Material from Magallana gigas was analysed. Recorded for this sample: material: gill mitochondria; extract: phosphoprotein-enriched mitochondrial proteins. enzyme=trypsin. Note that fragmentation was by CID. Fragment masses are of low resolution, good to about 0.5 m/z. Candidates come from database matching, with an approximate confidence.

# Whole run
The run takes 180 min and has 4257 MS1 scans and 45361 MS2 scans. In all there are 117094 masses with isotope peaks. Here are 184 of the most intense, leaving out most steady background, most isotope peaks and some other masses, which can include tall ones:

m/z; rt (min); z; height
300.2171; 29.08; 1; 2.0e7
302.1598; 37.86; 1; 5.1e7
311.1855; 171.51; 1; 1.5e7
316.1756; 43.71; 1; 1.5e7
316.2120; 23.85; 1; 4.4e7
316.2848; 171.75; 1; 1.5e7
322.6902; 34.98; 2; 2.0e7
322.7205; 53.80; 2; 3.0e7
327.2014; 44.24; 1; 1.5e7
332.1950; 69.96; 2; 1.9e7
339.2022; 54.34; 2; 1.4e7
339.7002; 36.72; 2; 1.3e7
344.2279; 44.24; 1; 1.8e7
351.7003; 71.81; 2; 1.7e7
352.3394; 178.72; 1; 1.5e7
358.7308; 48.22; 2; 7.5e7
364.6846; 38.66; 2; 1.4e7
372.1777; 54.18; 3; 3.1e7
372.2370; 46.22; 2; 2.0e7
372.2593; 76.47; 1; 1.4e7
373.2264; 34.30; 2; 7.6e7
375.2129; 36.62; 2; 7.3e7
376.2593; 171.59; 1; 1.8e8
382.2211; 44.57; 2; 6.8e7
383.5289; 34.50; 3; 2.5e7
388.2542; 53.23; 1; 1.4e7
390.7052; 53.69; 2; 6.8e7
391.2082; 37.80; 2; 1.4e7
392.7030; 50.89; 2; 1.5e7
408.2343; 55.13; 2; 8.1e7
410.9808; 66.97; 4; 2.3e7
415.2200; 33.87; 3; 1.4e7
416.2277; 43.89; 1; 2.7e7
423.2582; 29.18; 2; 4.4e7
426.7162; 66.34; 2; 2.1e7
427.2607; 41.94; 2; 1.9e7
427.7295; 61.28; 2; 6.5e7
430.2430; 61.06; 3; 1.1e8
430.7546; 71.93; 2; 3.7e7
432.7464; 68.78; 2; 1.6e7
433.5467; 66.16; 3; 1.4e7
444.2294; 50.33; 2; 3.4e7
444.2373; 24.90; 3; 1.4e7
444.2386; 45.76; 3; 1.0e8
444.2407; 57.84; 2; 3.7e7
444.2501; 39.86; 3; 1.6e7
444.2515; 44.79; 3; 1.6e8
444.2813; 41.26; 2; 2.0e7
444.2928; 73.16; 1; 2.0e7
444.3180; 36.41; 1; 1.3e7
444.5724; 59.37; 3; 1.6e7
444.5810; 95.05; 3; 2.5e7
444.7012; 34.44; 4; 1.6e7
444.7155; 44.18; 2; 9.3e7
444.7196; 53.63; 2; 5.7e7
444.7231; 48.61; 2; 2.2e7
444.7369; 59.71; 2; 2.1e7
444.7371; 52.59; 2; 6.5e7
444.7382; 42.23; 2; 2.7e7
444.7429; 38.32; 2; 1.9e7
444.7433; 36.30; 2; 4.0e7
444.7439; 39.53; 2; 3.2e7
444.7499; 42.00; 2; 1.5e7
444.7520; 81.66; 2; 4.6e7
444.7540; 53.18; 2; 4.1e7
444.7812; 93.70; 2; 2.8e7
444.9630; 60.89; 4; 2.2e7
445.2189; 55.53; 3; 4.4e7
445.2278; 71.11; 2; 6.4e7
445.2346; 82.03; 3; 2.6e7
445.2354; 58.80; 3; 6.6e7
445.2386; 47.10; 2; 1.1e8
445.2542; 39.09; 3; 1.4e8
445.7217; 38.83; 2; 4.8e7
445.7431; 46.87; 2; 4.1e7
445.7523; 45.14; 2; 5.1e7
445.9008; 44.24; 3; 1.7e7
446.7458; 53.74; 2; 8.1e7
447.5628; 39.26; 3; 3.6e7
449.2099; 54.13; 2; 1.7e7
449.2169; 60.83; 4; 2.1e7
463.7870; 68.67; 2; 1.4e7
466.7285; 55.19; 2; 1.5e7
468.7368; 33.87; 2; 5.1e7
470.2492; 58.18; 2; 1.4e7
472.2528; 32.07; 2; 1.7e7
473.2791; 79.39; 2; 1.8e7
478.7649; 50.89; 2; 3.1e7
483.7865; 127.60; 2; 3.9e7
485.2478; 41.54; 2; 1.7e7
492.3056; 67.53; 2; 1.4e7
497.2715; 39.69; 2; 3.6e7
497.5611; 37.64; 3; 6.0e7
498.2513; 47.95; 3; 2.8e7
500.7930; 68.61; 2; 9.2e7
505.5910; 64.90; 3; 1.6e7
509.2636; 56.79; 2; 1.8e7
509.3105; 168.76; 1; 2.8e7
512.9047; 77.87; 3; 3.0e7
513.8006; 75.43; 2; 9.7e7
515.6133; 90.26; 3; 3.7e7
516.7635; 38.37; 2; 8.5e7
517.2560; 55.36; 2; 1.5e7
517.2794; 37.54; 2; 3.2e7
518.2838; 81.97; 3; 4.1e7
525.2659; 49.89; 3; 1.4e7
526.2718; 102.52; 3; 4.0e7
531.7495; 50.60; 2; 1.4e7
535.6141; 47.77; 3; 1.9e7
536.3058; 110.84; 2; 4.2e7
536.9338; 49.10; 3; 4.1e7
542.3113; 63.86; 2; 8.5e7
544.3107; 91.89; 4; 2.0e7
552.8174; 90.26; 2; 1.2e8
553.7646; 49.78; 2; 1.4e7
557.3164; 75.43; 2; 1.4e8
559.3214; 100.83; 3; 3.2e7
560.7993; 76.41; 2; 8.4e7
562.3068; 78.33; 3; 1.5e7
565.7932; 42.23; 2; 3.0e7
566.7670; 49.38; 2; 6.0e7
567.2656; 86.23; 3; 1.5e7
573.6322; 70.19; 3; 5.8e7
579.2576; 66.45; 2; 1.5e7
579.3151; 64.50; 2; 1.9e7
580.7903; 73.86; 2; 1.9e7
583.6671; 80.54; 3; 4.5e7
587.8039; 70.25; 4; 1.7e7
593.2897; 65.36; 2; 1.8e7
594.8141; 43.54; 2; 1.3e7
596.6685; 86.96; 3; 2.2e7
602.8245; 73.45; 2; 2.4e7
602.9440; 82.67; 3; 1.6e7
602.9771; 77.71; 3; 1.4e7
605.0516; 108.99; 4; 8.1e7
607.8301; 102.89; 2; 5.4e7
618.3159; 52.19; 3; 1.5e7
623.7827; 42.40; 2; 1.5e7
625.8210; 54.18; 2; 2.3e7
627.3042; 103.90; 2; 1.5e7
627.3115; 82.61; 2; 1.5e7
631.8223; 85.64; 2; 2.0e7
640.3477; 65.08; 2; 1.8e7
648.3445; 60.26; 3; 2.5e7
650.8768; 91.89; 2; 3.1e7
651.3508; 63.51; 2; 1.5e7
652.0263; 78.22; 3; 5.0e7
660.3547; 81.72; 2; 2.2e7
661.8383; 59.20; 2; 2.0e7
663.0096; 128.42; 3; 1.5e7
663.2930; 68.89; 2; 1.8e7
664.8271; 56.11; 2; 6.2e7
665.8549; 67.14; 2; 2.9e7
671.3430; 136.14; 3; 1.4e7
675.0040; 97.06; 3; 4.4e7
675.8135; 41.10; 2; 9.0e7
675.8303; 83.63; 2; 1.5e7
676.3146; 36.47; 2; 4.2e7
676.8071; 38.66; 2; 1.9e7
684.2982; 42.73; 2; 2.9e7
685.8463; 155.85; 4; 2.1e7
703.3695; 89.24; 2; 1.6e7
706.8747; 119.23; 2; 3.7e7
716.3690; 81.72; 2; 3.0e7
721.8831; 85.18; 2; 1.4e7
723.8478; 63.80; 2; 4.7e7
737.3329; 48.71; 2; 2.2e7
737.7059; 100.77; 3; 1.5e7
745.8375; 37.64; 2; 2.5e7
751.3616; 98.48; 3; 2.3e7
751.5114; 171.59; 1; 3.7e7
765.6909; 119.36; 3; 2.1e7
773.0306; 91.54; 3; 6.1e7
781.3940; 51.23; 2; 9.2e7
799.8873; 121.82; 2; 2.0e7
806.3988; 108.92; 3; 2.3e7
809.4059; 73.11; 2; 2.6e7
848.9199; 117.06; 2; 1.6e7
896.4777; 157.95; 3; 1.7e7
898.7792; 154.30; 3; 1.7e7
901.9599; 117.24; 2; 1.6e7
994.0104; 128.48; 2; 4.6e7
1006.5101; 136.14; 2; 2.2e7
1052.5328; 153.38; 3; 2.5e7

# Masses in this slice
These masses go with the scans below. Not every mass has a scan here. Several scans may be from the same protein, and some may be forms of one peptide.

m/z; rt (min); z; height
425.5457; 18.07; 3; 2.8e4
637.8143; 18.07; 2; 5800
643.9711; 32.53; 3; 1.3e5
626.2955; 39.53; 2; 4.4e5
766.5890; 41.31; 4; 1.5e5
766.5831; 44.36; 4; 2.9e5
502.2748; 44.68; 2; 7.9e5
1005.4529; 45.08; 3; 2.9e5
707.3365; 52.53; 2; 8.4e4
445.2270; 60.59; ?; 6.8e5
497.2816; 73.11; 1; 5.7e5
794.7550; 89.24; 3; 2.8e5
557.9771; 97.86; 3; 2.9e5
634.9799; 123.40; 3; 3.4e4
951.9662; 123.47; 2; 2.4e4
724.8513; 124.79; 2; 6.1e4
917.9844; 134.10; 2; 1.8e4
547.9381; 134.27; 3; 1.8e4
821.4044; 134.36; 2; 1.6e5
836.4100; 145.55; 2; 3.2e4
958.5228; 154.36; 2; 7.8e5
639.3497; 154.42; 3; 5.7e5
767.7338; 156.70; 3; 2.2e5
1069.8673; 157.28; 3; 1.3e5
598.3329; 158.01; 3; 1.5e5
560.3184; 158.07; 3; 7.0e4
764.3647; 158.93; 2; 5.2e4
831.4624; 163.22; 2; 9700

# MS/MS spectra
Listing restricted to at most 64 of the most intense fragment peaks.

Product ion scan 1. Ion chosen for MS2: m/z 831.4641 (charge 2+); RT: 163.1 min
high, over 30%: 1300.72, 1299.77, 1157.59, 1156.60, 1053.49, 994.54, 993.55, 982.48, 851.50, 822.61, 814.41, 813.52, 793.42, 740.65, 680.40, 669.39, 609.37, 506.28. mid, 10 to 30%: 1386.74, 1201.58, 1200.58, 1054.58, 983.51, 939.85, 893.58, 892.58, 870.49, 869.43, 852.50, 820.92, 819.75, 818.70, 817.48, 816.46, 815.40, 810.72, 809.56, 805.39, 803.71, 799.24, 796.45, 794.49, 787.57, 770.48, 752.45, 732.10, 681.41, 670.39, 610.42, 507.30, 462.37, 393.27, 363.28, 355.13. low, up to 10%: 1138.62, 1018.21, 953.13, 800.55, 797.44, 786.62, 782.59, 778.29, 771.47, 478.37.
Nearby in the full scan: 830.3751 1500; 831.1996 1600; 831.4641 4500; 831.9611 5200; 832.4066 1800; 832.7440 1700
Marked peaks: y(3) 363.28, y(4) 462.37, y(5) 609.37, y(6) 680.40, y(7) 793.42, y(8) 892.58, y(9) 993.55, y(10) 1156.60, y(13)^2 740.65, b(4) 393.27, b(5) 506.28, b(6) 669.39, b(7) 770.48, b(8) 869.43, b(9) 982.48, b(10) 1053.49, b(11) 1200.58, b(12) 1299.77, b(13) 1386.74, y(10)-H2O 1138.62, b(7)-H2O 752.45, b(8)-H2O 851.50, a(5) 478.37, p-H2O^2 822.61, b(5) M+1 507.30, y(5) M+1 610.42, b(6) M+1 670.39, y(6) M+1 681.41, y(7) M+1 794.49, b(8) M+1 870.49, y(8) M+1 893.58, b(9) M+1 983.51, y(9) M+1 994.54, b(10) M+1 1054.58, y(10) M+1 1157.59, b(11) M+1 1201.58, b(12) M+1 1300.72
Putative IDs:
1. (-17.03)-QAPLLYTVIAFVSEK (firm, 99%)
Source protein: Mitochondria-eating protein C-terminal domain-containing protein (A0A8W8KIX6, Magallana gigas)

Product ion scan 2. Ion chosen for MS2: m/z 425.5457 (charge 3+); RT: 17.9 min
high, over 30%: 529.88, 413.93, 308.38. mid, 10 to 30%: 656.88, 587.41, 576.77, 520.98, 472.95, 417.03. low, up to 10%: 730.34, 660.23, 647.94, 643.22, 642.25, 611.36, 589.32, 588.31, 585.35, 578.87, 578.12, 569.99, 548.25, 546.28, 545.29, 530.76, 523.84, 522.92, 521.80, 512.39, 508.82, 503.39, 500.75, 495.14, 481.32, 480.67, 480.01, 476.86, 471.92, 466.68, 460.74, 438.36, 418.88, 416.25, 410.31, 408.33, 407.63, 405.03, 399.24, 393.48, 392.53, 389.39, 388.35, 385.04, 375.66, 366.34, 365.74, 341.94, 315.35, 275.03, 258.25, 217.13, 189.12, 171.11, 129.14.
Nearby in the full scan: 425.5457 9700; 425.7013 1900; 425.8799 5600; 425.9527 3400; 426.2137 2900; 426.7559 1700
Marked peaks: y(3) 315.35, y(6)^2 308.38, y(7)^2 365.74, y(9)^2 472.95, y(10)^2 529.88, y(11)^2 587.41, b(2) 217.13, b(5) 545.29, b(6) 660.23, y(1)-H2O 129.14, y(10)-H2O^2 520.98, a(2) 189.12
Putative IDs:
1. TDNTLDGKDAPK (firm, 99%)
Source protein: Mitochondria-eating protein C-terminal domain-containing protein (A0A8W8KIX6, Magallana gigas)

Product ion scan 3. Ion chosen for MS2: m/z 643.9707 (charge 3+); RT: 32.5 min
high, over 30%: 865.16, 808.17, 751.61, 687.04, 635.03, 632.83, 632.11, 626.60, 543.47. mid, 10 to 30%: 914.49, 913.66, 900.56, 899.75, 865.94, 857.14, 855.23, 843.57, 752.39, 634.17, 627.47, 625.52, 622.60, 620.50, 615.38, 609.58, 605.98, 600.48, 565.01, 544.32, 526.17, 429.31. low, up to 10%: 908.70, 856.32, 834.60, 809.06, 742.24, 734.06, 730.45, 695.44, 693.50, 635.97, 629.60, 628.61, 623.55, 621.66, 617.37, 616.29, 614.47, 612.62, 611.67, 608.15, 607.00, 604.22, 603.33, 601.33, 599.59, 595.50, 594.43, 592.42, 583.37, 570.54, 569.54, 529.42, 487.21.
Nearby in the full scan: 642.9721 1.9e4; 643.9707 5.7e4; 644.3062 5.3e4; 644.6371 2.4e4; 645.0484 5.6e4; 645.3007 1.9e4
Marked peaks: y(4) 487.21, y(5) 615.38, y(6) 730.45, y(9)^2 565.01, y(10)^2 622.60, y(11)^2 687.04, y(12)^2 751.61, y(13)^2 808.17, y(14)^2 865.16, y(15)^2 908.70, b(4) 429.31
Putative IDs:
1. NSNLEEDRQNDQQLAR (firm, 99%)
Source protein: Mitochondria-eating protein C-terminal domain-containing protein (A0A8W8KIX6, Magallana gigas)

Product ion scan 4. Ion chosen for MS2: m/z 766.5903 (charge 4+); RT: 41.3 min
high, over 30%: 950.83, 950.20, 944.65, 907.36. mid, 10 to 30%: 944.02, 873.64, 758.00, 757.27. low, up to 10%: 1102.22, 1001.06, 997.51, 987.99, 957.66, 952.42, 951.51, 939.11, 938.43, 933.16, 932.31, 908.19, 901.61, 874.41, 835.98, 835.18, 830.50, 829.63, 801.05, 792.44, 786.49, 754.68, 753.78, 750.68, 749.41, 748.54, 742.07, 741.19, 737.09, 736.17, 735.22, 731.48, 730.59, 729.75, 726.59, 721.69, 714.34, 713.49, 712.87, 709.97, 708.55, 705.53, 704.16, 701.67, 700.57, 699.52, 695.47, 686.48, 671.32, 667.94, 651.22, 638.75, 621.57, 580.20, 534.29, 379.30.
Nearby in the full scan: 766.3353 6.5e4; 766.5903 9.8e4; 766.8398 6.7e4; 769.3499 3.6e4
Marked peaks: y(24)^3 873.64, y(25)^3 907.36, y(26)^3 950.20
Putative IDs:
1. TLETDEGNTTSPTDKTENGTDEHVEGER isolated at M+1 (firm, 98%)
Source protein: Mitochondria-eating protein C-terminal domain-containing protein (A0A8W8KIX6, Magallana gigas)

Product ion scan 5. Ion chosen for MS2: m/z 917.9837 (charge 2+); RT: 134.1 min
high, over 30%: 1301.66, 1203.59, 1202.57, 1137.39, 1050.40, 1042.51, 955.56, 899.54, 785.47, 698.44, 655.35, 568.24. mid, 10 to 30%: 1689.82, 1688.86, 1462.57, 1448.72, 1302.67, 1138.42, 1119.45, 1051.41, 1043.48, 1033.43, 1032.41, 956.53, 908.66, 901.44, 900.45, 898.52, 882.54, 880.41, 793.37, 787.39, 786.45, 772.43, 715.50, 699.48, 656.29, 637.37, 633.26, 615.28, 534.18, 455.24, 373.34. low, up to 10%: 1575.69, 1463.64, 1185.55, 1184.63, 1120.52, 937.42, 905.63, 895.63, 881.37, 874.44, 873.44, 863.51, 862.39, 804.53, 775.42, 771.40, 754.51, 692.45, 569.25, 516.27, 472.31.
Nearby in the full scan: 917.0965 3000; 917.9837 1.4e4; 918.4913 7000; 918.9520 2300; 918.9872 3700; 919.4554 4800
Marked peaks: y(3) 373.34, y(4) 472.31, y(6) 698.44, y(7) 785.47, y(8) 898.52, y(9) 955.56, y(10) 1042.51, y(11) 1202.57, y(12) 1301.66, y(13) 1448.72, y(16)^2 882.54, b(5) 534.18, b(6) 633.26, b(7) 793.37, b(8) 880.41, b(9) 937.42, b(10) 1050.40, b(11) 1137.39, b(14) 1462.57, b(15) 1575.69, b(16) 1688.86, y(4)-NH3 455.24, y(11)-H2O 1184.63, y(11)-NH3 1185.55, y(14)-H2O^2 772.43, y(16)-H2O^2 873.44, b(5)-H2O 516.27, b(6)-H2O 615.28, b(7)-H2O 775.42, b(8)-H2O 862.39, b(10)-H2O 1032.41, b(11)-H2O 1119.45, y(6) M+1 699.48, y(7) M+1 786.45, b(8) M+1 881.37, y(9) M+1 956.53, b(10)-H2O M+1 1033.43, y(10) M+1 1043.48, b(10) M+1 1051.41, b(11)-H2O M+1 1120.52, b(11) M+1 1138.42, y(11) M+1 1203.59, y(12) M+1 1302.67, b(14) M+1 1463.64, b(16) M+1 1689.82
Putative IDs:
1. ASDLFVC(+57.02)SGLSPEVLLK (firm, 99%)
Source protein: RalBP1-associated Eps domain-containing protein 1 (A0A8W8J4M4, Magallana gigas)

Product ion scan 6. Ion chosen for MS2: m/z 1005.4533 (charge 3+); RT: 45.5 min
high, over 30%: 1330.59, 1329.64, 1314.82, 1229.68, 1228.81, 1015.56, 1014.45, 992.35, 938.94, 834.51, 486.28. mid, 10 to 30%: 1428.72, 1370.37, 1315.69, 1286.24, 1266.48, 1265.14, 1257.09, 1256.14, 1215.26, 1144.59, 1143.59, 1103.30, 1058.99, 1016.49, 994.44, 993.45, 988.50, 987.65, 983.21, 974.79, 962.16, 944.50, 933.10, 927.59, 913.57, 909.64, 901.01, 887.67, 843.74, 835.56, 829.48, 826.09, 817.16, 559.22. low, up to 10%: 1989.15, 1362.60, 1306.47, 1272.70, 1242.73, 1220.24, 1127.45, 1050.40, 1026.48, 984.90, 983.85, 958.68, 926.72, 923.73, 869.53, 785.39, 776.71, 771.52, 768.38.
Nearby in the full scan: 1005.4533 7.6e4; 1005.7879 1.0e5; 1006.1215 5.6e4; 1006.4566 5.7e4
Marked peaks: y(4) 486.28, y(9) 1014.45, y(10) 1143.59, y(11) 1272.70, y(12) 1329.64, y(13) 1428.72, y(17)^2 944.50, y(19)^2 1058.99, y(22)^2 1228.81, y(23)^2 1286.24, y(24)^2 1314.82, b(6) 559.22, b(10) 1026.48, b(11) 1127.45, b(24)^2 1265.14, b(16)-H2O^2 834.51, b(18)-H2O^2 927.59, b(24)-H2O^2 1256.14, b(19)-H2O^2 or b(19)-NH3^2 992.35, b(26)^2 or y(25)-NH3^2 1370.37, y(9) M+1 1015.56, y(10) M+1 1144.59, y(12) M+1 1330.59
Putative IDs:
1. NSGQGDPNQQTDKDTVGEEPSNETPIEK (firm, 99%)
Source protein: Mitochondria-eating protein C-terminal domain-containing protein (A0A8W8KIX6, Magallana gigas)

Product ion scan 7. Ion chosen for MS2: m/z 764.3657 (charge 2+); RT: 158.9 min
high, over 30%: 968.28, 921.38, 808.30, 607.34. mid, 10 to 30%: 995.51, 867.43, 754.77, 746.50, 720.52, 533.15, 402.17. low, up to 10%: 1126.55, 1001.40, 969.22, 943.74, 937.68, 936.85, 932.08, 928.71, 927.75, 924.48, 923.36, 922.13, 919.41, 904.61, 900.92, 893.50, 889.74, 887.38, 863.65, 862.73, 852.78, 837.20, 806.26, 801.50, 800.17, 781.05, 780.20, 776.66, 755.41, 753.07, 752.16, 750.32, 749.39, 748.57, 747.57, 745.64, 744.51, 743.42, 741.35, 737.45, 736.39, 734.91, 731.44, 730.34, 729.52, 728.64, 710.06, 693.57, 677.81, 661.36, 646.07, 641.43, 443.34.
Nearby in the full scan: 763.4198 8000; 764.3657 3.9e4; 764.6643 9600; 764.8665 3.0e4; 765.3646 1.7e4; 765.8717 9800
Marked peaks: y(5) 607.34, y(6) 720.52, y(7) 867.43, y(8) 995.51, y(9) 1126.55, b(3) 402.17, b(4) 533.15, b(5) 661.36, b(6) 808.30, b(7) 921.38, b(8)-NH3 1001.40
Putative IDs:
1. (+42.01)-MDLMQFLPESFK (firm, 99%)
Source protein: Signal peptidase complex subunit 1 (A0A8W8K4P9, Magallana gigas)

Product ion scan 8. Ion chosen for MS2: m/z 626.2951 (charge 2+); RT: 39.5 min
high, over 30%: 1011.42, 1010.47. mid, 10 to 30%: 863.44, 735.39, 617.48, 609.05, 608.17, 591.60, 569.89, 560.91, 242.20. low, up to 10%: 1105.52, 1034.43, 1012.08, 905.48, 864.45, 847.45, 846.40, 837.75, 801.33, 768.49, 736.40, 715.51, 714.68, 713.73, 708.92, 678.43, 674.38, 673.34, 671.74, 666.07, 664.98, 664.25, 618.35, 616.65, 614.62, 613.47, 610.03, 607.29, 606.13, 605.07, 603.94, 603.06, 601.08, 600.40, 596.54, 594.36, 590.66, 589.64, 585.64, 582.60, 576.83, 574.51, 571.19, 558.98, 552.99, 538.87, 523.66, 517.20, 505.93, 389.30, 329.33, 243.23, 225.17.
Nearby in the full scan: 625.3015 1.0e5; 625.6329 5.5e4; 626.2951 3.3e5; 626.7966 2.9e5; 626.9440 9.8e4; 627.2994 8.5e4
Marked peaks: y(6) 678.43, y(7) 735.39, y(8) 863.44, y(9) 1010.47, y(10)^2 569.89, b(2) 242.20, b(3) 389.30, b(4) 517.20, b(8) 905.48, b(9) 1034.43, b(10) 1105.52, y(3)-H2O 329.33, y(8)-NH3 846.40, y(10)-H2O^2 560.91, b(2)-NH3 225.17, p-H2O^2 617.48, y(7) M+1 736.40, y(8)-NH3 M+1 847.45, y(8) M+1 864.45, y(9) M+1 1011.42
Putative IDs:
1. IQFQGSEDEAK (firm, 99%)
Source protein: Mitochondria-eating protein C-terminal domain-containing protein (A0A8W8KIX6, Magallana gigas)

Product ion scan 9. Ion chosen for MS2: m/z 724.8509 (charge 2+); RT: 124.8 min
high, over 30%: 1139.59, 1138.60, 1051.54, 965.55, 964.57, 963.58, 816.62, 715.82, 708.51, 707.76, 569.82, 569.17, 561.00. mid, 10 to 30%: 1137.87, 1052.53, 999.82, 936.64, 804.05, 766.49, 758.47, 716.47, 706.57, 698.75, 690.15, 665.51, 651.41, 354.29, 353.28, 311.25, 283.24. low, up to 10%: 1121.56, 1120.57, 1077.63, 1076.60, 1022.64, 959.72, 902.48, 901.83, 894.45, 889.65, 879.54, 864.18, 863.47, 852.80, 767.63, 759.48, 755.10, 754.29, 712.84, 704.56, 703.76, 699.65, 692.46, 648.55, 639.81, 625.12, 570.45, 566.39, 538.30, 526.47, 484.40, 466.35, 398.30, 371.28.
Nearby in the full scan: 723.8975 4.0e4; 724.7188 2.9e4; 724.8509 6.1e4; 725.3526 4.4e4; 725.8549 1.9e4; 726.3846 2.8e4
Marked peaks: y(4) 538.30, y(5) 651.41, y(6) 766.49, y(7) 879.54, y(8) 936.64, y(9) 1051.54, y(9)^2 526.47, y(10) 1138.60, y(10)^2 569.82, b(2) 311.25, b(3) 398.30, y(10)-H2O 1120.57, b(8)-NH3 894.45, a(2) 283.24, p-H2O^2 715.82, y(6) M+1 767.63, y(9) M+1 1052.53, y(10) M+1 1139.59
Putative IDs:
1. FYSN(+0.98)GIDLDYLK (firm, 98%)
Source protein: Uncharacterized protein (A0A8W8KGK4, Magallana gigas)

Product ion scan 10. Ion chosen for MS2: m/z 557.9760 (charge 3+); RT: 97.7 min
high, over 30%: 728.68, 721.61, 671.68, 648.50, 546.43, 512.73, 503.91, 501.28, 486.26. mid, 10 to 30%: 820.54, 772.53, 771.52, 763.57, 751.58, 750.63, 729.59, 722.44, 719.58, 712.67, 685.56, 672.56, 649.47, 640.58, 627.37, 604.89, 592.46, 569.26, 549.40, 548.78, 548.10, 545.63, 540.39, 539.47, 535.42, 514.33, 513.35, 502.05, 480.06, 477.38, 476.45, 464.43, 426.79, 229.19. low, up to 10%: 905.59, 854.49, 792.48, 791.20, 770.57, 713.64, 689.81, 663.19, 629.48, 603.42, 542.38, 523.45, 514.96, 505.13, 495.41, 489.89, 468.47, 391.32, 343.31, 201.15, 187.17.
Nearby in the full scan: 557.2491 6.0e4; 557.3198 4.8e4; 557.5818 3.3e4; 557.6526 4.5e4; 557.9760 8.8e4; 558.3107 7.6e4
Marked peaks: y(4) 464.43, y(5) 535.42, y(6) 648.50, y(7) 719.58, y(8) 820.54, y(11)^2 523.45, b(4) 513.35, b(5) 627.37, b(7)^2 391.32, b(8)^2 426.79, b(9)^2 477.38, b(10)^2 512.73, b(12)^2 604.89, b(13)^2 640.58, y(15)-H2O^2 770.57, b(4)-H2O 495.41, b(10)-H2O^2 503.91, b(15)^2 or b(7)-H2O 763.57, y(6) M+1 649.47
Putative IDs:
1. NRLENPGATALAAVFK (firm, 99%)
Source protein: Ran-GTPase activating protein 1 C-terminal domain-containing protein (A0A8W8LFC7, Magallana gigas)

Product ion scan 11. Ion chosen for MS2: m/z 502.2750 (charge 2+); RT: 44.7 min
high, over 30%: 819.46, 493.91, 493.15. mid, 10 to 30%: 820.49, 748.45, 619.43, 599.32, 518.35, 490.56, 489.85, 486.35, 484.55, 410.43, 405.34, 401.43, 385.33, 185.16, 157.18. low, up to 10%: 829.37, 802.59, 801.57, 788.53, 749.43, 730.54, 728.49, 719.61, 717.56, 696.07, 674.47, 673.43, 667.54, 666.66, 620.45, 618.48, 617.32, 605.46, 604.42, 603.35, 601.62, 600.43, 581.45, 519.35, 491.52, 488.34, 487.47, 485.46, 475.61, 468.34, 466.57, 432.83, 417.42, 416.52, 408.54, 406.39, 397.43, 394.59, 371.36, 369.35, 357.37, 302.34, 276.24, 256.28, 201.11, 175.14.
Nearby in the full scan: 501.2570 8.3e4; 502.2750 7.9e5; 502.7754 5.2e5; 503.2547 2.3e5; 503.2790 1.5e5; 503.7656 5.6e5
Marked peaks: y(1) 175.14, y(2) 276.24, y(3) 405.34, y(4) 518.35, y(5) 619.43, y(6) 748.45, y(7) 819.46, y(7)^2 410.43, b(2) 185.16, b(3) 256.28, b(4) 385.33, b(5) 486.35, b(6) 599.32, b(7) 728.49, y(6)-H2O 730.54, y(7)-H2O^2 401.43, b(5)-H2O 468.34, b(6)-H2O 581.45, a(2) or y(1)-H2O 157.18, p-H2O^2 493.15, y(3) M+1 406.39, b(5) M+1 487.47, y(4) M+1 519.35, b(6) M+1 600.43, y(5) M+1 620.45, y(6) M+1 749.43, y(7) M+1 820.49
Putative IDs:
1. AIAETLETR (firm, 99%)
Source protein: Ran-GTPase activating protein 1 C-terminal domain-containing protein (A0A8W8LFC7, Magallana gigas)

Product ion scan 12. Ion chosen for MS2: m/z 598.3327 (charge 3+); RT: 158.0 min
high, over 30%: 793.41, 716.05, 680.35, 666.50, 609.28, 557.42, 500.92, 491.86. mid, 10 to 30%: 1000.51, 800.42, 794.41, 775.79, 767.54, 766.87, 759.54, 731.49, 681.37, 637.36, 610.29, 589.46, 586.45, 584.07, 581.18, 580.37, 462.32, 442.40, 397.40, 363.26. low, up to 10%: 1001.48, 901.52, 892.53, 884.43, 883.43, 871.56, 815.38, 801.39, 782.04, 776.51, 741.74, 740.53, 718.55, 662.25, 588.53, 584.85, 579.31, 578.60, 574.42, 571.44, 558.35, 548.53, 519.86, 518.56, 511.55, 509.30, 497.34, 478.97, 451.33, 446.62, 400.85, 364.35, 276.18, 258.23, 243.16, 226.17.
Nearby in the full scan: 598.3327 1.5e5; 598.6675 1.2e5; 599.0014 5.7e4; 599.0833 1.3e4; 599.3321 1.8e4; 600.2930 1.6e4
Compared with scan 1, the neutral mass is about 131.06 Da heavier. The peaks in common include that scan's y(3), y(4), y(5), y(6), y(7), y(8) and y(13)^2. Moved by the same mass: that scan's b(5) to 637.36 (b(6) here), b(6) to 800.42 (b(7) here), b(7) to 901.52 (b(8) here), b(8) to 1000.51 (b(9) here).
Marked peaks: y(2) 276.18, y(3) 363.26, y(4) 462.32, y(5) 609.28, y(6) 680.35, y(7) 793.41, y(7)^2 397.40, y(8) 892.53, y(9)^2 497.34, y(13)^2 740.53, y(14)^2 775.79, b(2) 243.16, b(6) 637.36, b(7) 800.42, b(8) 901.52, b(8)^2 451.33, b(9) 1000.51, b(9)^2 500.92, b(10)^2 557.42, b(12)^2 666.50, b(13)^2 716.05, b(14)^2 759.54, y(2)-H2O 258.23, y(6)-H2O 662.25, y(13)-H2O^2 731.49, b(8)-H2O 883.43, b(8)-H2O^2 442.40, b(9)-H2O^2 491.86, b(11)-H2O^2 584.07, y(3) M+1 364.35, y(5) M+1 610.29, y(6) M+1 681.37, y(7) M+1 794.41, b(7) M+1 801.39, b(9) M+1 1001.48
Putative IDs:
1. NQAPLLYTVIAFVSEK (firm, 99%)
Source protein: a variant or close relative of Mitochondria-eating protein C-terminal domain-containing protein (A0A8W8KIX6, Magallana gigas)

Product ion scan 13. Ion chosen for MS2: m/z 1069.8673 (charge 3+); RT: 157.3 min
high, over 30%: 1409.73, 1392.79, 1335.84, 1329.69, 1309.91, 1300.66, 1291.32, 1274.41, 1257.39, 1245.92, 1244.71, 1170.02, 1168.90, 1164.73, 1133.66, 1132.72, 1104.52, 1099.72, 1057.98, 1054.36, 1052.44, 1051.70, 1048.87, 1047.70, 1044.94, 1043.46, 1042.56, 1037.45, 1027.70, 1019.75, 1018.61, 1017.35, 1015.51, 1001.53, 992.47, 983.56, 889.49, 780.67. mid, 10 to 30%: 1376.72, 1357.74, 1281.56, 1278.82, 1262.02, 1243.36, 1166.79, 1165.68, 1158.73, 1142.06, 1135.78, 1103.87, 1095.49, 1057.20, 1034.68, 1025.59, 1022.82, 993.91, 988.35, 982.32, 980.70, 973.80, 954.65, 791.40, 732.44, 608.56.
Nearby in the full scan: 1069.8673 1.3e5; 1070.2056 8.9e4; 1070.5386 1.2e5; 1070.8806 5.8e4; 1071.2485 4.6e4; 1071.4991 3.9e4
Marked peaks: y(5) 608.56, y(9) 992.47, y(11) 1164.73, y(14)^2 732.44, y(21)^2 1104.52, b(10) 1001.53, b(20)^2 1022.82, b(26)^2 1300.66, b(28)^2 1409.73, y(7)-NH3 791.40, y(11) M+1 1165.68
Putative IDs:
1. ALGSLEEVAMPQNGIYAEGITALAEAFAENK (tentative, 60%)
Source protein: Ran-GTPase activating protein 1 C-terminal domain-containing protein (A0A8W8LFC7, Magallana gigas), if the peptide is right

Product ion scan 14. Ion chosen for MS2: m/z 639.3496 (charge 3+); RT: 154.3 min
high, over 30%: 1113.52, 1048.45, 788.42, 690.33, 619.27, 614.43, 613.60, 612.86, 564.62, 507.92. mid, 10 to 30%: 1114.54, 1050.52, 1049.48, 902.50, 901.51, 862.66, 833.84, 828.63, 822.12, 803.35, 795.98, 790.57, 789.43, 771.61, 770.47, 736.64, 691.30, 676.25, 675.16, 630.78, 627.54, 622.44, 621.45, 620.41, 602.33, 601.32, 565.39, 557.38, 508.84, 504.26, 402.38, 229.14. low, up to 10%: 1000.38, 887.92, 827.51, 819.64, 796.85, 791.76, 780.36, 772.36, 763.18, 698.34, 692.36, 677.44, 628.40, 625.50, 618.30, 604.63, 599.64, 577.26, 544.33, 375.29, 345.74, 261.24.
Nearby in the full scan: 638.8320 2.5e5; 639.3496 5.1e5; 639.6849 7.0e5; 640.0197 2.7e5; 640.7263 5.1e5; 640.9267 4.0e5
Marked peaks: y(3) 375.29, y(4) 504.26, y(5) 619.27, y(6) 690.33, y(6)^2 345.74, y(7) 803.35, y(7)^2 402.38, y(10)^2 564.62, y(11)^2 621.45, y(13)^2 736.64, y(15)^2 828.63, b(2) 261.24, b(7) 788.42, b(10) 1113.52, b(10)^2 557.38, b(11)^2 613.60, b(14)^2 771.61, b(15)^2 822.12, b(16)-H2O^2 862.66, y(5) M+1 620.41, y(6) M+1 691.30, b(7) M+1 789.43, b(10) M+1 1114.54
Putative IDs:
1. LFIATELPDLIADETVR (firm, 99%)
Source protein: Mitochondria-eating protein C-terminal domain-containing protein (A0A8W8KIX6, Magallana gigas)

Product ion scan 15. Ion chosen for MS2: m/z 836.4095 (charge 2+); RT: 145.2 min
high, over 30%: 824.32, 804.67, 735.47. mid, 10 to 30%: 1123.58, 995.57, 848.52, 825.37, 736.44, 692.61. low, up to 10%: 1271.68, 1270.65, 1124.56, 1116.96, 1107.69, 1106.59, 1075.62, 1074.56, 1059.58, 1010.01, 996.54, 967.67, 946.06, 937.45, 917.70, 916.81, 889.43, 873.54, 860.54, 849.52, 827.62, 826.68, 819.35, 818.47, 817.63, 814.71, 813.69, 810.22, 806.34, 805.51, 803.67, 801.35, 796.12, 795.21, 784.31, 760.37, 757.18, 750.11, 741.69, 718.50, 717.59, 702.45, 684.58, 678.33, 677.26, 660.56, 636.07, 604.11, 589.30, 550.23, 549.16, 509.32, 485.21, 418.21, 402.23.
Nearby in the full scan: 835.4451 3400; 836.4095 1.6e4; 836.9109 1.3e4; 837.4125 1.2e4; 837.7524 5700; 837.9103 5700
Relative to scan 7, the neutral mass is about 144.09 Da heavier. Shared peaks include that scan's b(3). Moved by the same mass: that scan's b(4) to 677.26 (b(5) here), y(9) to 1270.65 (y(10) here).
Marked peaks: y(4) 509.32, y(6) 735.47, y(7) 848.52, y(8) 995.57, y(9) 1123.58, y(10) 1270.65, y(11)^2 692.61, b(3) 402.23, b(4) 549.16, b(5) 677.26, b(6) 824.32, b(7) 937.45, y(9)-NH3 1106.59, b(4) M+1 550.23, b(5) M+1 678.33, y(6) M+1 736.44, b(6) M+1 825.37, y(7) M+1 849.52, y(8) M+1 996.54, y(9)-NH3 M+1 1107.69, y(9) M+1 1124.56, y(10) M+1 1271.68
Putative IDs:
1. (+42.01)-MDLM(+15.99)QFLPESFKK (firm, 99%)
Source protein: Signal peptidase complex subunit 1 (A0A8W8K4P9, Magallana gigas)

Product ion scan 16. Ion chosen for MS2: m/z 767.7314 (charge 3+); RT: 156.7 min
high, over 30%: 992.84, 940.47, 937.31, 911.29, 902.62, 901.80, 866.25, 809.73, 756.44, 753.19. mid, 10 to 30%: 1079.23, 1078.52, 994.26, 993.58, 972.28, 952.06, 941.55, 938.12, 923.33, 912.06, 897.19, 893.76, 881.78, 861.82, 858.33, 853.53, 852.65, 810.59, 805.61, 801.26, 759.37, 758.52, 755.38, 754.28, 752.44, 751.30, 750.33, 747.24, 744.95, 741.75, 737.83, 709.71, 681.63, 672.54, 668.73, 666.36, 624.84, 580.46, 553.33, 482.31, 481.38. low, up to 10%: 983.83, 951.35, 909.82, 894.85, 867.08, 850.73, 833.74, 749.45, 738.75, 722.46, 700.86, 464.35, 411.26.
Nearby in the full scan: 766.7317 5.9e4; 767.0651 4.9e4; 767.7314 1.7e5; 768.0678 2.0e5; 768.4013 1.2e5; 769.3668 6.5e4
Marked peaks: y(4) 481.38, y(5) 580.46, y(7) 853.53, y(8) 940.47, y(12)^2 709.71, y(13)^2 753.19, y(14)^2 809.73, y(15)^2 866.25, y(16)^2 901.80, y(17)^2 937.31, y(18)^2 993.58, b(12)^2 624.84, b(13)^2 681.63, b(17)^2 911.29, b(18)^2 992.84, b(7)-H2O 666.36, y(8) M+1 941.55
Putative IDs:
1. EGEIAALLSNHLLSC(+57.02)LVYGNK (firm, 99%)
Source protein: Uncharacterized protein (A0A8W8NZX7, Magallana gigas)

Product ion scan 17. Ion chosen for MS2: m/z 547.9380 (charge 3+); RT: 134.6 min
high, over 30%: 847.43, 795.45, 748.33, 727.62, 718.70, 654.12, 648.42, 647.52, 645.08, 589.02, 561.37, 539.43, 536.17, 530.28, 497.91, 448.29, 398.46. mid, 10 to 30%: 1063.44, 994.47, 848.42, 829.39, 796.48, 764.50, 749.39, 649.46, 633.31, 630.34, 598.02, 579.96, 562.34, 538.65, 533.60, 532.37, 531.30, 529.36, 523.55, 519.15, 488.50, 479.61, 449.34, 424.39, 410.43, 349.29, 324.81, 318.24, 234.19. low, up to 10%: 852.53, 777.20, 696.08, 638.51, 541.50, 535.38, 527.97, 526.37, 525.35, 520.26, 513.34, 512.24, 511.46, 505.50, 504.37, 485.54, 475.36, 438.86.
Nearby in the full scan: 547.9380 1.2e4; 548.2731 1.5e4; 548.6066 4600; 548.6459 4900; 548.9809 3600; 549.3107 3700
Marked peaks: y(2) 234.19, y(3) 349.29, y(4) 448.29, y(5) 561.37, y(6) 648.42, y(6)^2 324.81, y(7) 795.45, y(7)^2 398.46, y(9)^2 505.50, y(12)^2 654.12, y(13)^2 727.62, b(6) 633.31, b(8) 847.43, b(8)^2 424.39, b(9) 994.47, b(9)^2 497.91, b(10)^2 541.50, b(11)^2 598.02, b(12)^2 647.52, y(6)-H2O 630.34, y(8)-H2O^2 438.86, b(8)-H2O 829.39, b(11)-H2O^2 589.02, b(12)-H2O^2 638.51, b(13)-H2O^2 696.08, b(7) or b(14)^2 748.33, y(4) M+1 449.34, y(6) M+1 649.46, y(7) M+1 796.48, b(8) M+1 848.42
Putative IDs:
1. STFPEADVFSLVDSK (firm, 99%)
Source protein: Mitochondria-eating protein C-terminal domain-containing protein (A0A8W8KIX6, Magallana gigas)

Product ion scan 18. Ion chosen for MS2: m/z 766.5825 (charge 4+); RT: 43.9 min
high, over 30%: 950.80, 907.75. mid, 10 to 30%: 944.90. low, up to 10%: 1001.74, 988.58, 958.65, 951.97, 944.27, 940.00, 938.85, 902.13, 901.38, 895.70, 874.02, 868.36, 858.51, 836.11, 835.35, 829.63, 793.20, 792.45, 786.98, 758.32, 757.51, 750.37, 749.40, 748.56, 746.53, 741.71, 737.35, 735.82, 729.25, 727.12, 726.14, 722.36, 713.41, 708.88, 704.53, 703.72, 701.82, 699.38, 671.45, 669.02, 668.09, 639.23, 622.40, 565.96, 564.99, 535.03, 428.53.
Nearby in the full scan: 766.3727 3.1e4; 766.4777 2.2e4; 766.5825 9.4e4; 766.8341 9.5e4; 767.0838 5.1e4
Marked peaks: y(24)^3 874.02, y(25)^3 907.75, y(26)^3 950.80, b(9)-NH3 944.27
Putative IDs:
1. TLETDEGNTTSPTDKTEN(+0.98)GTDEHVEGER (fair, 75%)
Source protein: Mitochondria-eating protein C-terminal domain-containing protein (A0A8W8KIX6, Magallana gigas), if the peptide is right

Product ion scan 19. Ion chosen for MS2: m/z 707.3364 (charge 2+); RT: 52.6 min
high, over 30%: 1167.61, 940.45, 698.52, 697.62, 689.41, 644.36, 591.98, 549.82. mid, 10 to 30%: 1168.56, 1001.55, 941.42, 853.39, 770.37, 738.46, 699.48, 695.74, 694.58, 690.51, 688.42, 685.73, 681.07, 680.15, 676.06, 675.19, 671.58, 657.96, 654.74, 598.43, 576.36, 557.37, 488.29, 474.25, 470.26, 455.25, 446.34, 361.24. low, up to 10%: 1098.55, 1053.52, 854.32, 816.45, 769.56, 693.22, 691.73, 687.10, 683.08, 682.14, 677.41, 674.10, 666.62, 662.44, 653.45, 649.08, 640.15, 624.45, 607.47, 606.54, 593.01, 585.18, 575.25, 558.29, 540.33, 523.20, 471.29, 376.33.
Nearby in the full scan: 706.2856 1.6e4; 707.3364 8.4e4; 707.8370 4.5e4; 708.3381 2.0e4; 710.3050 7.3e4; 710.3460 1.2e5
Marked peaks: y(3) 376.33, y(4) 523.20, y(5) 624.45, y(6) 738.46, y(7) 853.39, y(8) 940.45, y(9) 1053.52, y(10) 1167.61, y(11)^2 657.96, b(3) 361.24, b(4) 474.25, a(4) 446.34, p-H2O^2 698.52, y(7) M+1 854.32, y(8) M+1 941.42, y(10) M+1 1168.56
Putative IDs:
1. VM(+15.99)NLSDNTFTQK (firm, 99%)
Source protein: Ran-GTPase activating protein 1 C-terminal domain-containing protein (A0A8W8LFC7, Magallana gigas)

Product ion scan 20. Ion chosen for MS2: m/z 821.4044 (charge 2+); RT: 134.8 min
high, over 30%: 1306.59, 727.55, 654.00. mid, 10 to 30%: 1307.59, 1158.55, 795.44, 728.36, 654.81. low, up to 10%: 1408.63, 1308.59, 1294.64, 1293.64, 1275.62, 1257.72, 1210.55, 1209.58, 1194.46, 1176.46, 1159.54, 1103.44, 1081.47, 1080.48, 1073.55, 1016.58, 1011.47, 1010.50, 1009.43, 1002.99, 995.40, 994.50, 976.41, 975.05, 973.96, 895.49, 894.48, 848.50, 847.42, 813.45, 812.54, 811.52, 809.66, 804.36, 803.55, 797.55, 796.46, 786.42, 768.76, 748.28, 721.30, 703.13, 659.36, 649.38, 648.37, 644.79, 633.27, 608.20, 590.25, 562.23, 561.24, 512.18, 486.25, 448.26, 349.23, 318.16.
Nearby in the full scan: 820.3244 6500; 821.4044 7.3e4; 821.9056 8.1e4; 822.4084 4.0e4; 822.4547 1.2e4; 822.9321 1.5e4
Same neutral mass as scan 17, in a different charge state and at about the same time. Recurring here: that scan's b(9), y(3), y(4), y(5), y(6), y(7), y(12)^2 and y(13)^2.
Marked peaks: y(3) 349.23, y(4) 448.26, y(5) 561.24, y(6) 648.37, y(7) 795.44, y(8) 894.48, y(9) 1009.43, y(10) 1080.48, y(11) 1209.58, y(12) 1306.59, y(12)^2 654.00, y(13)^2 727.55, b(5) 562.23, b(6) 633.27, b(7) 748.28, b(8) 847.42, b(9) 994.50, b(10) 1081.47, b(12) 1293.64, b(13) 1408.63, y(12)-H2O^2 644.79, b(3)-H2O 318.16, b(12)-H2O 1275.62, p-H2O^2 812.54, y(6) M+1 649.38, y(7) M+1 796.46, b(8) M+1 848.50, b(9) M+1 995.40, y(9) M+1 1010.50, y(11) M+1 1210.55, b(12) M+1 1294.64, y(12) M+1 1307.59
Putative IDs:
1. STFPEADVFSLVDSK (firm, 99%)
Source protein: Mitochondria-eating protein C-terminal domain-containing protein (A0A8W8KIX6, Magallana gigas)

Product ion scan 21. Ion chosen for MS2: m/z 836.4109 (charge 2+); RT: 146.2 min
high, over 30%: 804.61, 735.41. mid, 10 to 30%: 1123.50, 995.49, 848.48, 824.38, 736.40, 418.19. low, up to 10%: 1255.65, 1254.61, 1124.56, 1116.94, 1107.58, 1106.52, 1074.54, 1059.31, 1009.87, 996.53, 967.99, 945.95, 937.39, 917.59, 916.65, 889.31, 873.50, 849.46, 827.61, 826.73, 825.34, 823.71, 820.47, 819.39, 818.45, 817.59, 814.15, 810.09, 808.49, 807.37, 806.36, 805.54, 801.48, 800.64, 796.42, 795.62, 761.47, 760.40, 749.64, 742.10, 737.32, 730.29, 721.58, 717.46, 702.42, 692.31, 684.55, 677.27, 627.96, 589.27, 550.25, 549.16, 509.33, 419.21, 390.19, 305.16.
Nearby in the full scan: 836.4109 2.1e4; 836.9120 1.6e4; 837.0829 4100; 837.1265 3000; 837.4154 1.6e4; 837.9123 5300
The same precursor as scan 15. A modification may sit on another residue here, which would move the fragments between the two sites. Shared peaks include that scan's b(5), b(6), b(7), y(4), y(6), y(7), y(8) and y(9).
Marked peaks: y(4) 509.33, y(6) 735.41, y(7) 848.48, y(8) 995.49, y(9) 1123.50, y(10) 1254.61, y(10)^2 627.96, y(11)^2 684.55, b(2) 305.16, b(3) 418.19, b(4) 549.16, b(5) 677.27, b(6) 824.38, b(7) 937.39, y(9)-NH3 1106.52, a(3) 390.19, b(3) M+1 419.21, b(4) M+1 550.25, y(6) M+1 736.40, b(6) M+1 825.34, y(7) M+1 849.46, y(8) M+1 996.53, y(9)-NH3 M+1 1107.58, y(9) M+1 1124.56, y(10) M+1 1255.65
Putative IDs:
1. (+42.01)-M(+15.99)DLMQFLPESFKK (firm, 99%)
Source protein: Signal peptidase complex subunit 1 (A0A8W8K4P9, Magallana gigas)

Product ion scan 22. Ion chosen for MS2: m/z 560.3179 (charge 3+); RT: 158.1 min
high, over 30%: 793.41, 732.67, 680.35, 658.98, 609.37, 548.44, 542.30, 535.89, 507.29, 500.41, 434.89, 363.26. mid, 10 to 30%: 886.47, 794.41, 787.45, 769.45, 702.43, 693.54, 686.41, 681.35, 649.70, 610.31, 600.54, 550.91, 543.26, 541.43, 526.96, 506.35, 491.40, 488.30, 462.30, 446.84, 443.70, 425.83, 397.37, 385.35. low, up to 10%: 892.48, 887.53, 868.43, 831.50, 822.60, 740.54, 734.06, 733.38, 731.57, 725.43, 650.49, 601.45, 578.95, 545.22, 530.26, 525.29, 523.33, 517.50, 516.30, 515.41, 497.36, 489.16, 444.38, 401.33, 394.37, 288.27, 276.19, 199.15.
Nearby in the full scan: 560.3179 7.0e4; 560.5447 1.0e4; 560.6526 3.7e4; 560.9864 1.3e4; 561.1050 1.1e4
Compared with scan 1, the neutral mass is about 17.02 Da heavier. The peaks in common include that scan's y(3), y(4), y(5), y(6), y(7), y(8) and y(13)^2. Moved by the same mass: scan 1's b(5) to 523.33, b(6) to 686.41, b(7) to 787.45, b(8) to 886.47.
Marked peaks: y(2) 276.19, y(3) 363.26, y(4) 462.30, y(5) 609.37, y(6) 680.35, y(7) 793.41, y(7)^2 397.37, y(8) 892.48, y(8)^2 446.84, y(9)^2 497.36, y(10)^2 578.95, y(13)^2 740.54, b(5) 523.33, b(6) 686.41, b(7) 787.45, b(7)^2 394.37, b(8) 886.47, b(8)^2 443.70, b(9)^2 500.41, b(10)^2 535.89, b(12)^2 658.98, b(13)^2 702.43, y(13)-H2O^2 731.57, b(5)-NH3 506.35, b(7)-H2O 769.45, b(7)-H2O^2 385.35, b(8)-H2O^2 434.89, b(9)-H2O^2 491.40, b(10)-H2O^2 526.96, b(11)-H2O^2 600.54, b(13)-H2O^2 693.54, y(5) M+1 610.31, y(6) M+1 681.35, y(7) M+1 794.41, b(8) M+1 887.53
Putative IDs:
1. QAPLLYTVIAFVSEK (firm, 99%)
Source protein: Mitochondria-eating protein C-terminal domain-containing protein (A0A8W8KIX6, Magallana gigas)

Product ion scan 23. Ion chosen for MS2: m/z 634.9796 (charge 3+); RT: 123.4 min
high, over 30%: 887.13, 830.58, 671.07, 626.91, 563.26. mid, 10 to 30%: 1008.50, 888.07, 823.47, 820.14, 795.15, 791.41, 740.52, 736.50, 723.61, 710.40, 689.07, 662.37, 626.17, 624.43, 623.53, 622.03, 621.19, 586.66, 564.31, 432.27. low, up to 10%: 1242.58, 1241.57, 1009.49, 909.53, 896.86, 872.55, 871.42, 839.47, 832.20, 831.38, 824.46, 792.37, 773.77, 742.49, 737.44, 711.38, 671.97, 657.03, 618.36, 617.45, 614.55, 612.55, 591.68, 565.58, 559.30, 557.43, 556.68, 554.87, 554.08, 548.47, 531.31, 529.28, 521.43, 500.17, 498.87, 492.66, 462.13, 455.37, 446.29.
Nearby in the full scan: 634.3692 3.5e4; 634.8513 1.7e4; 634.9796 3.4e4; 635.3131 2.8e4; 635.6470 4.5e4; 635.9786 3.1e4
Marked peaks: y(3) 432.27, y(4) 563.26, y(5) 662.37, y(6) 791.41, y(13)^2 823.47, b(5) 500.17, b(7) 742.49, b(8) 871.42, b(11) 1241.57, b(11)^2 621.19, b(12)^2 671.07, b(13)^2 736.50, y(4) M+1 564.31, y(6) M+1 792.37, b(11) M+1 1242.58
Putative IDs:
1. LGSELNQELQEVMEQR (firm, 99%)
Source protein: RalBP1-associated Eps domain-containing protein 1 (A0A8W8J4M4, Magallana gigas)

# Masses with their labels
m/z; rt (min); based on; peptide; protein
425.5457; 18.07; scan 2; TDNTLDGKDAPK; Mitochondria-eating protein C-terminal domain-containing protein (A0A8W8KIX6)
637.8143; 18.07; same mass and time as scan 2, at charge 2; TDNTLDGKDAPK; Mitochondria-eating protein C-terminal domain-containing protein (A0A8W8KIX6)
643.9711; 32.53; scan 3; NSNLEEDRQNDQQLAR; Mitochondria-eating protein C-terminal domain-containing protein (A0A8W8KIX6)
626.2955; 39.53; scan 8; IQFQGSEDEAK; Mitochondria-eating protein C-terminal domain-containing protein (A0A8W8KIX6)
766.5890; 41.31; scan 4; TLETDEGNTTSPTDKTENGTDEHVEGER isolated at M+1; Mitochondria-eating protein C-terminal domain-containing protein (A0A8W8KIX6)
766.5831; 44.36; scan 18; TLETDEGNTTSPTDKTEN(+0.98)GTDEHVEGER (uncertain); Mitochondria-eating protein C-terminal domain-containing protein (A0A8W8KIX6), if the peptide is right
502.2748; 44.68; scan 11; AIAETLETR; Ran-GTPase activating protein 1 C-terminal domain-containing protein (A0A8W8LFC7)
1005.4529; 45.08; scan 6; NSGQGDPNQQTDKDTVGEEPSNETPIEK; Mitochondria-eating protein C-terminal domain-containing protein (A0A8W8KIX6)
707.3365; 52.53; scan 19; VM(+15.99)NLSDNTFTQK; Ran-GTPase activating protein 1 C-terminal domain-containing protein (A0A8W8LFC7)
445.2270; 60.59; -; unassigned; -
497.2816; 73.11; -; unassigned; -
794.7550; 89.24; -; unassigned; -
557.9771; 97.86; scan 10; NRLENPGATALAAVFK; Ran-GTPase activating protein 1 C-terminal domain-containing protein (A0A8W8LFC7)
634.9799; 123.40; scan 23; LGSELNQELQEVMEQR; RalBP1-associated Eps domain-containing protein 1 (A0A8W8J4M4)
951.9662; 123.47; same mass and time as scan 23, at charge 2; LGSELNQELQEVMEQR; RalBP1-associated Eps domain-containing protein 1 (A0A8W8J4M4)
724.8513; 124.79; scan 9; FYSN(+0.98)GIDLDYLK; Uncharacterized protein (A0A8W8KGK4)
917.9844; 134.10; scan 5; ASDLFVC(+57.02)SGLSPEVLLK; RalBP1-associated Eps domain-containing protein 1 (A0A8W8J4M4)
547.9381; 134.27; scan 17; STFPEADVFSLVDSK; Mitochondria-eating protein C-terminal domain-containing protein (A0A8W8KIX6)
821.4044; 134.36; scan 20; STFPEADVFSLVDSK; Mitochondria-eating protein C-terminal domain-containing protein (A0A8W8KIX6)
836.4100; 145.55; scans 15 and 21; (+42.01)-M(+15.99)DLMQFLPESFKK; Signal peptidase complex subunit 1 (A0A8W8K4P9)
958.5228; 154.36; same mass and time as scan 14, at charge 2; LFIATELPDLIADETVR; Mitochondria-eating protein C-terminal domain-containing protein (A0A8W8KIX6)
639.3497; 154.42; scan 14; LFIATELPDLIADETVR; Mitochondria-eating protein C-terminal domain-containing protein (A0A8W8KIX6)
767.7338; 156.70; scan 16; EGEIAALLSNHLLSC(+57.02)LVYGNK; Uncharacterized protein (A0A8W8NZX7)
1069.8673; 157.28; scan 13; ALGSLEEVAMPQNGIYAEGITALAEAFAENK (uncertain); Ran-GTPase activating protein 1 C-terminal domain-containing protein (A0A8W8LFC7), if the peptide is right
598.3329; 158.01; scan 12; NQAPLLYTVIAFVSEK; a variant or close relative of Mitochondria-eating protein C-terminal domain-containing protein (A0A8W8KIX6)
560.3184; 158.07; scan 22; QAPLLYTVIAFVSEK; Mitochondria-eating protein C-terminal domain-containing protein (A0A8W8KIX6)
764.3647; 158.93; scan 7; (+42.01)-MDLMQFLPESFK; Signal peptidase complex subunit 1 (A0A8W8K4P9)
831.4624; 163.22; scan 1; (-17.03)-QAPLLYTVIAFVSEK; Mitochondria-eating protein C-terminal domain-containing protein (A0A8W8KIX6)

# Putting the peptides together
- Scans 1, 2, 3, 4, 6, 8, 12, 14, 17, 20 and 22: 9 peptides of Mitochondria-eating protein C-terminal domain-containing protein (A0A8W8KIX6, Magallana gigas) or of its close relatives. Scan 18 may belong here too.
- Scans 5 and 23: 2 peptides of RalBP1-associated Eps domain-containing protein 1 (A0A8W8J4M4, Magallana gigas). These scans cover residues 34-50 and 798-813 of its 828 residues.
- Scans 7, 15 and 21: 2 peptides of Signal peptidase complex subunit 1 (A0A8W8K4P9, Magallana gigas). These scans cover residues 1-13 of its 111 residues.
- Scans 10, 11 and 19: 3 peptides of Ran-GTPase activating protein 1 C-terminal domain-containing protein (A0A8W8LFC7, Magallana gigas). These scans cover residues 69-77, 191-206 and 241-252 of its 569 residues. Scan 13 may belong here too.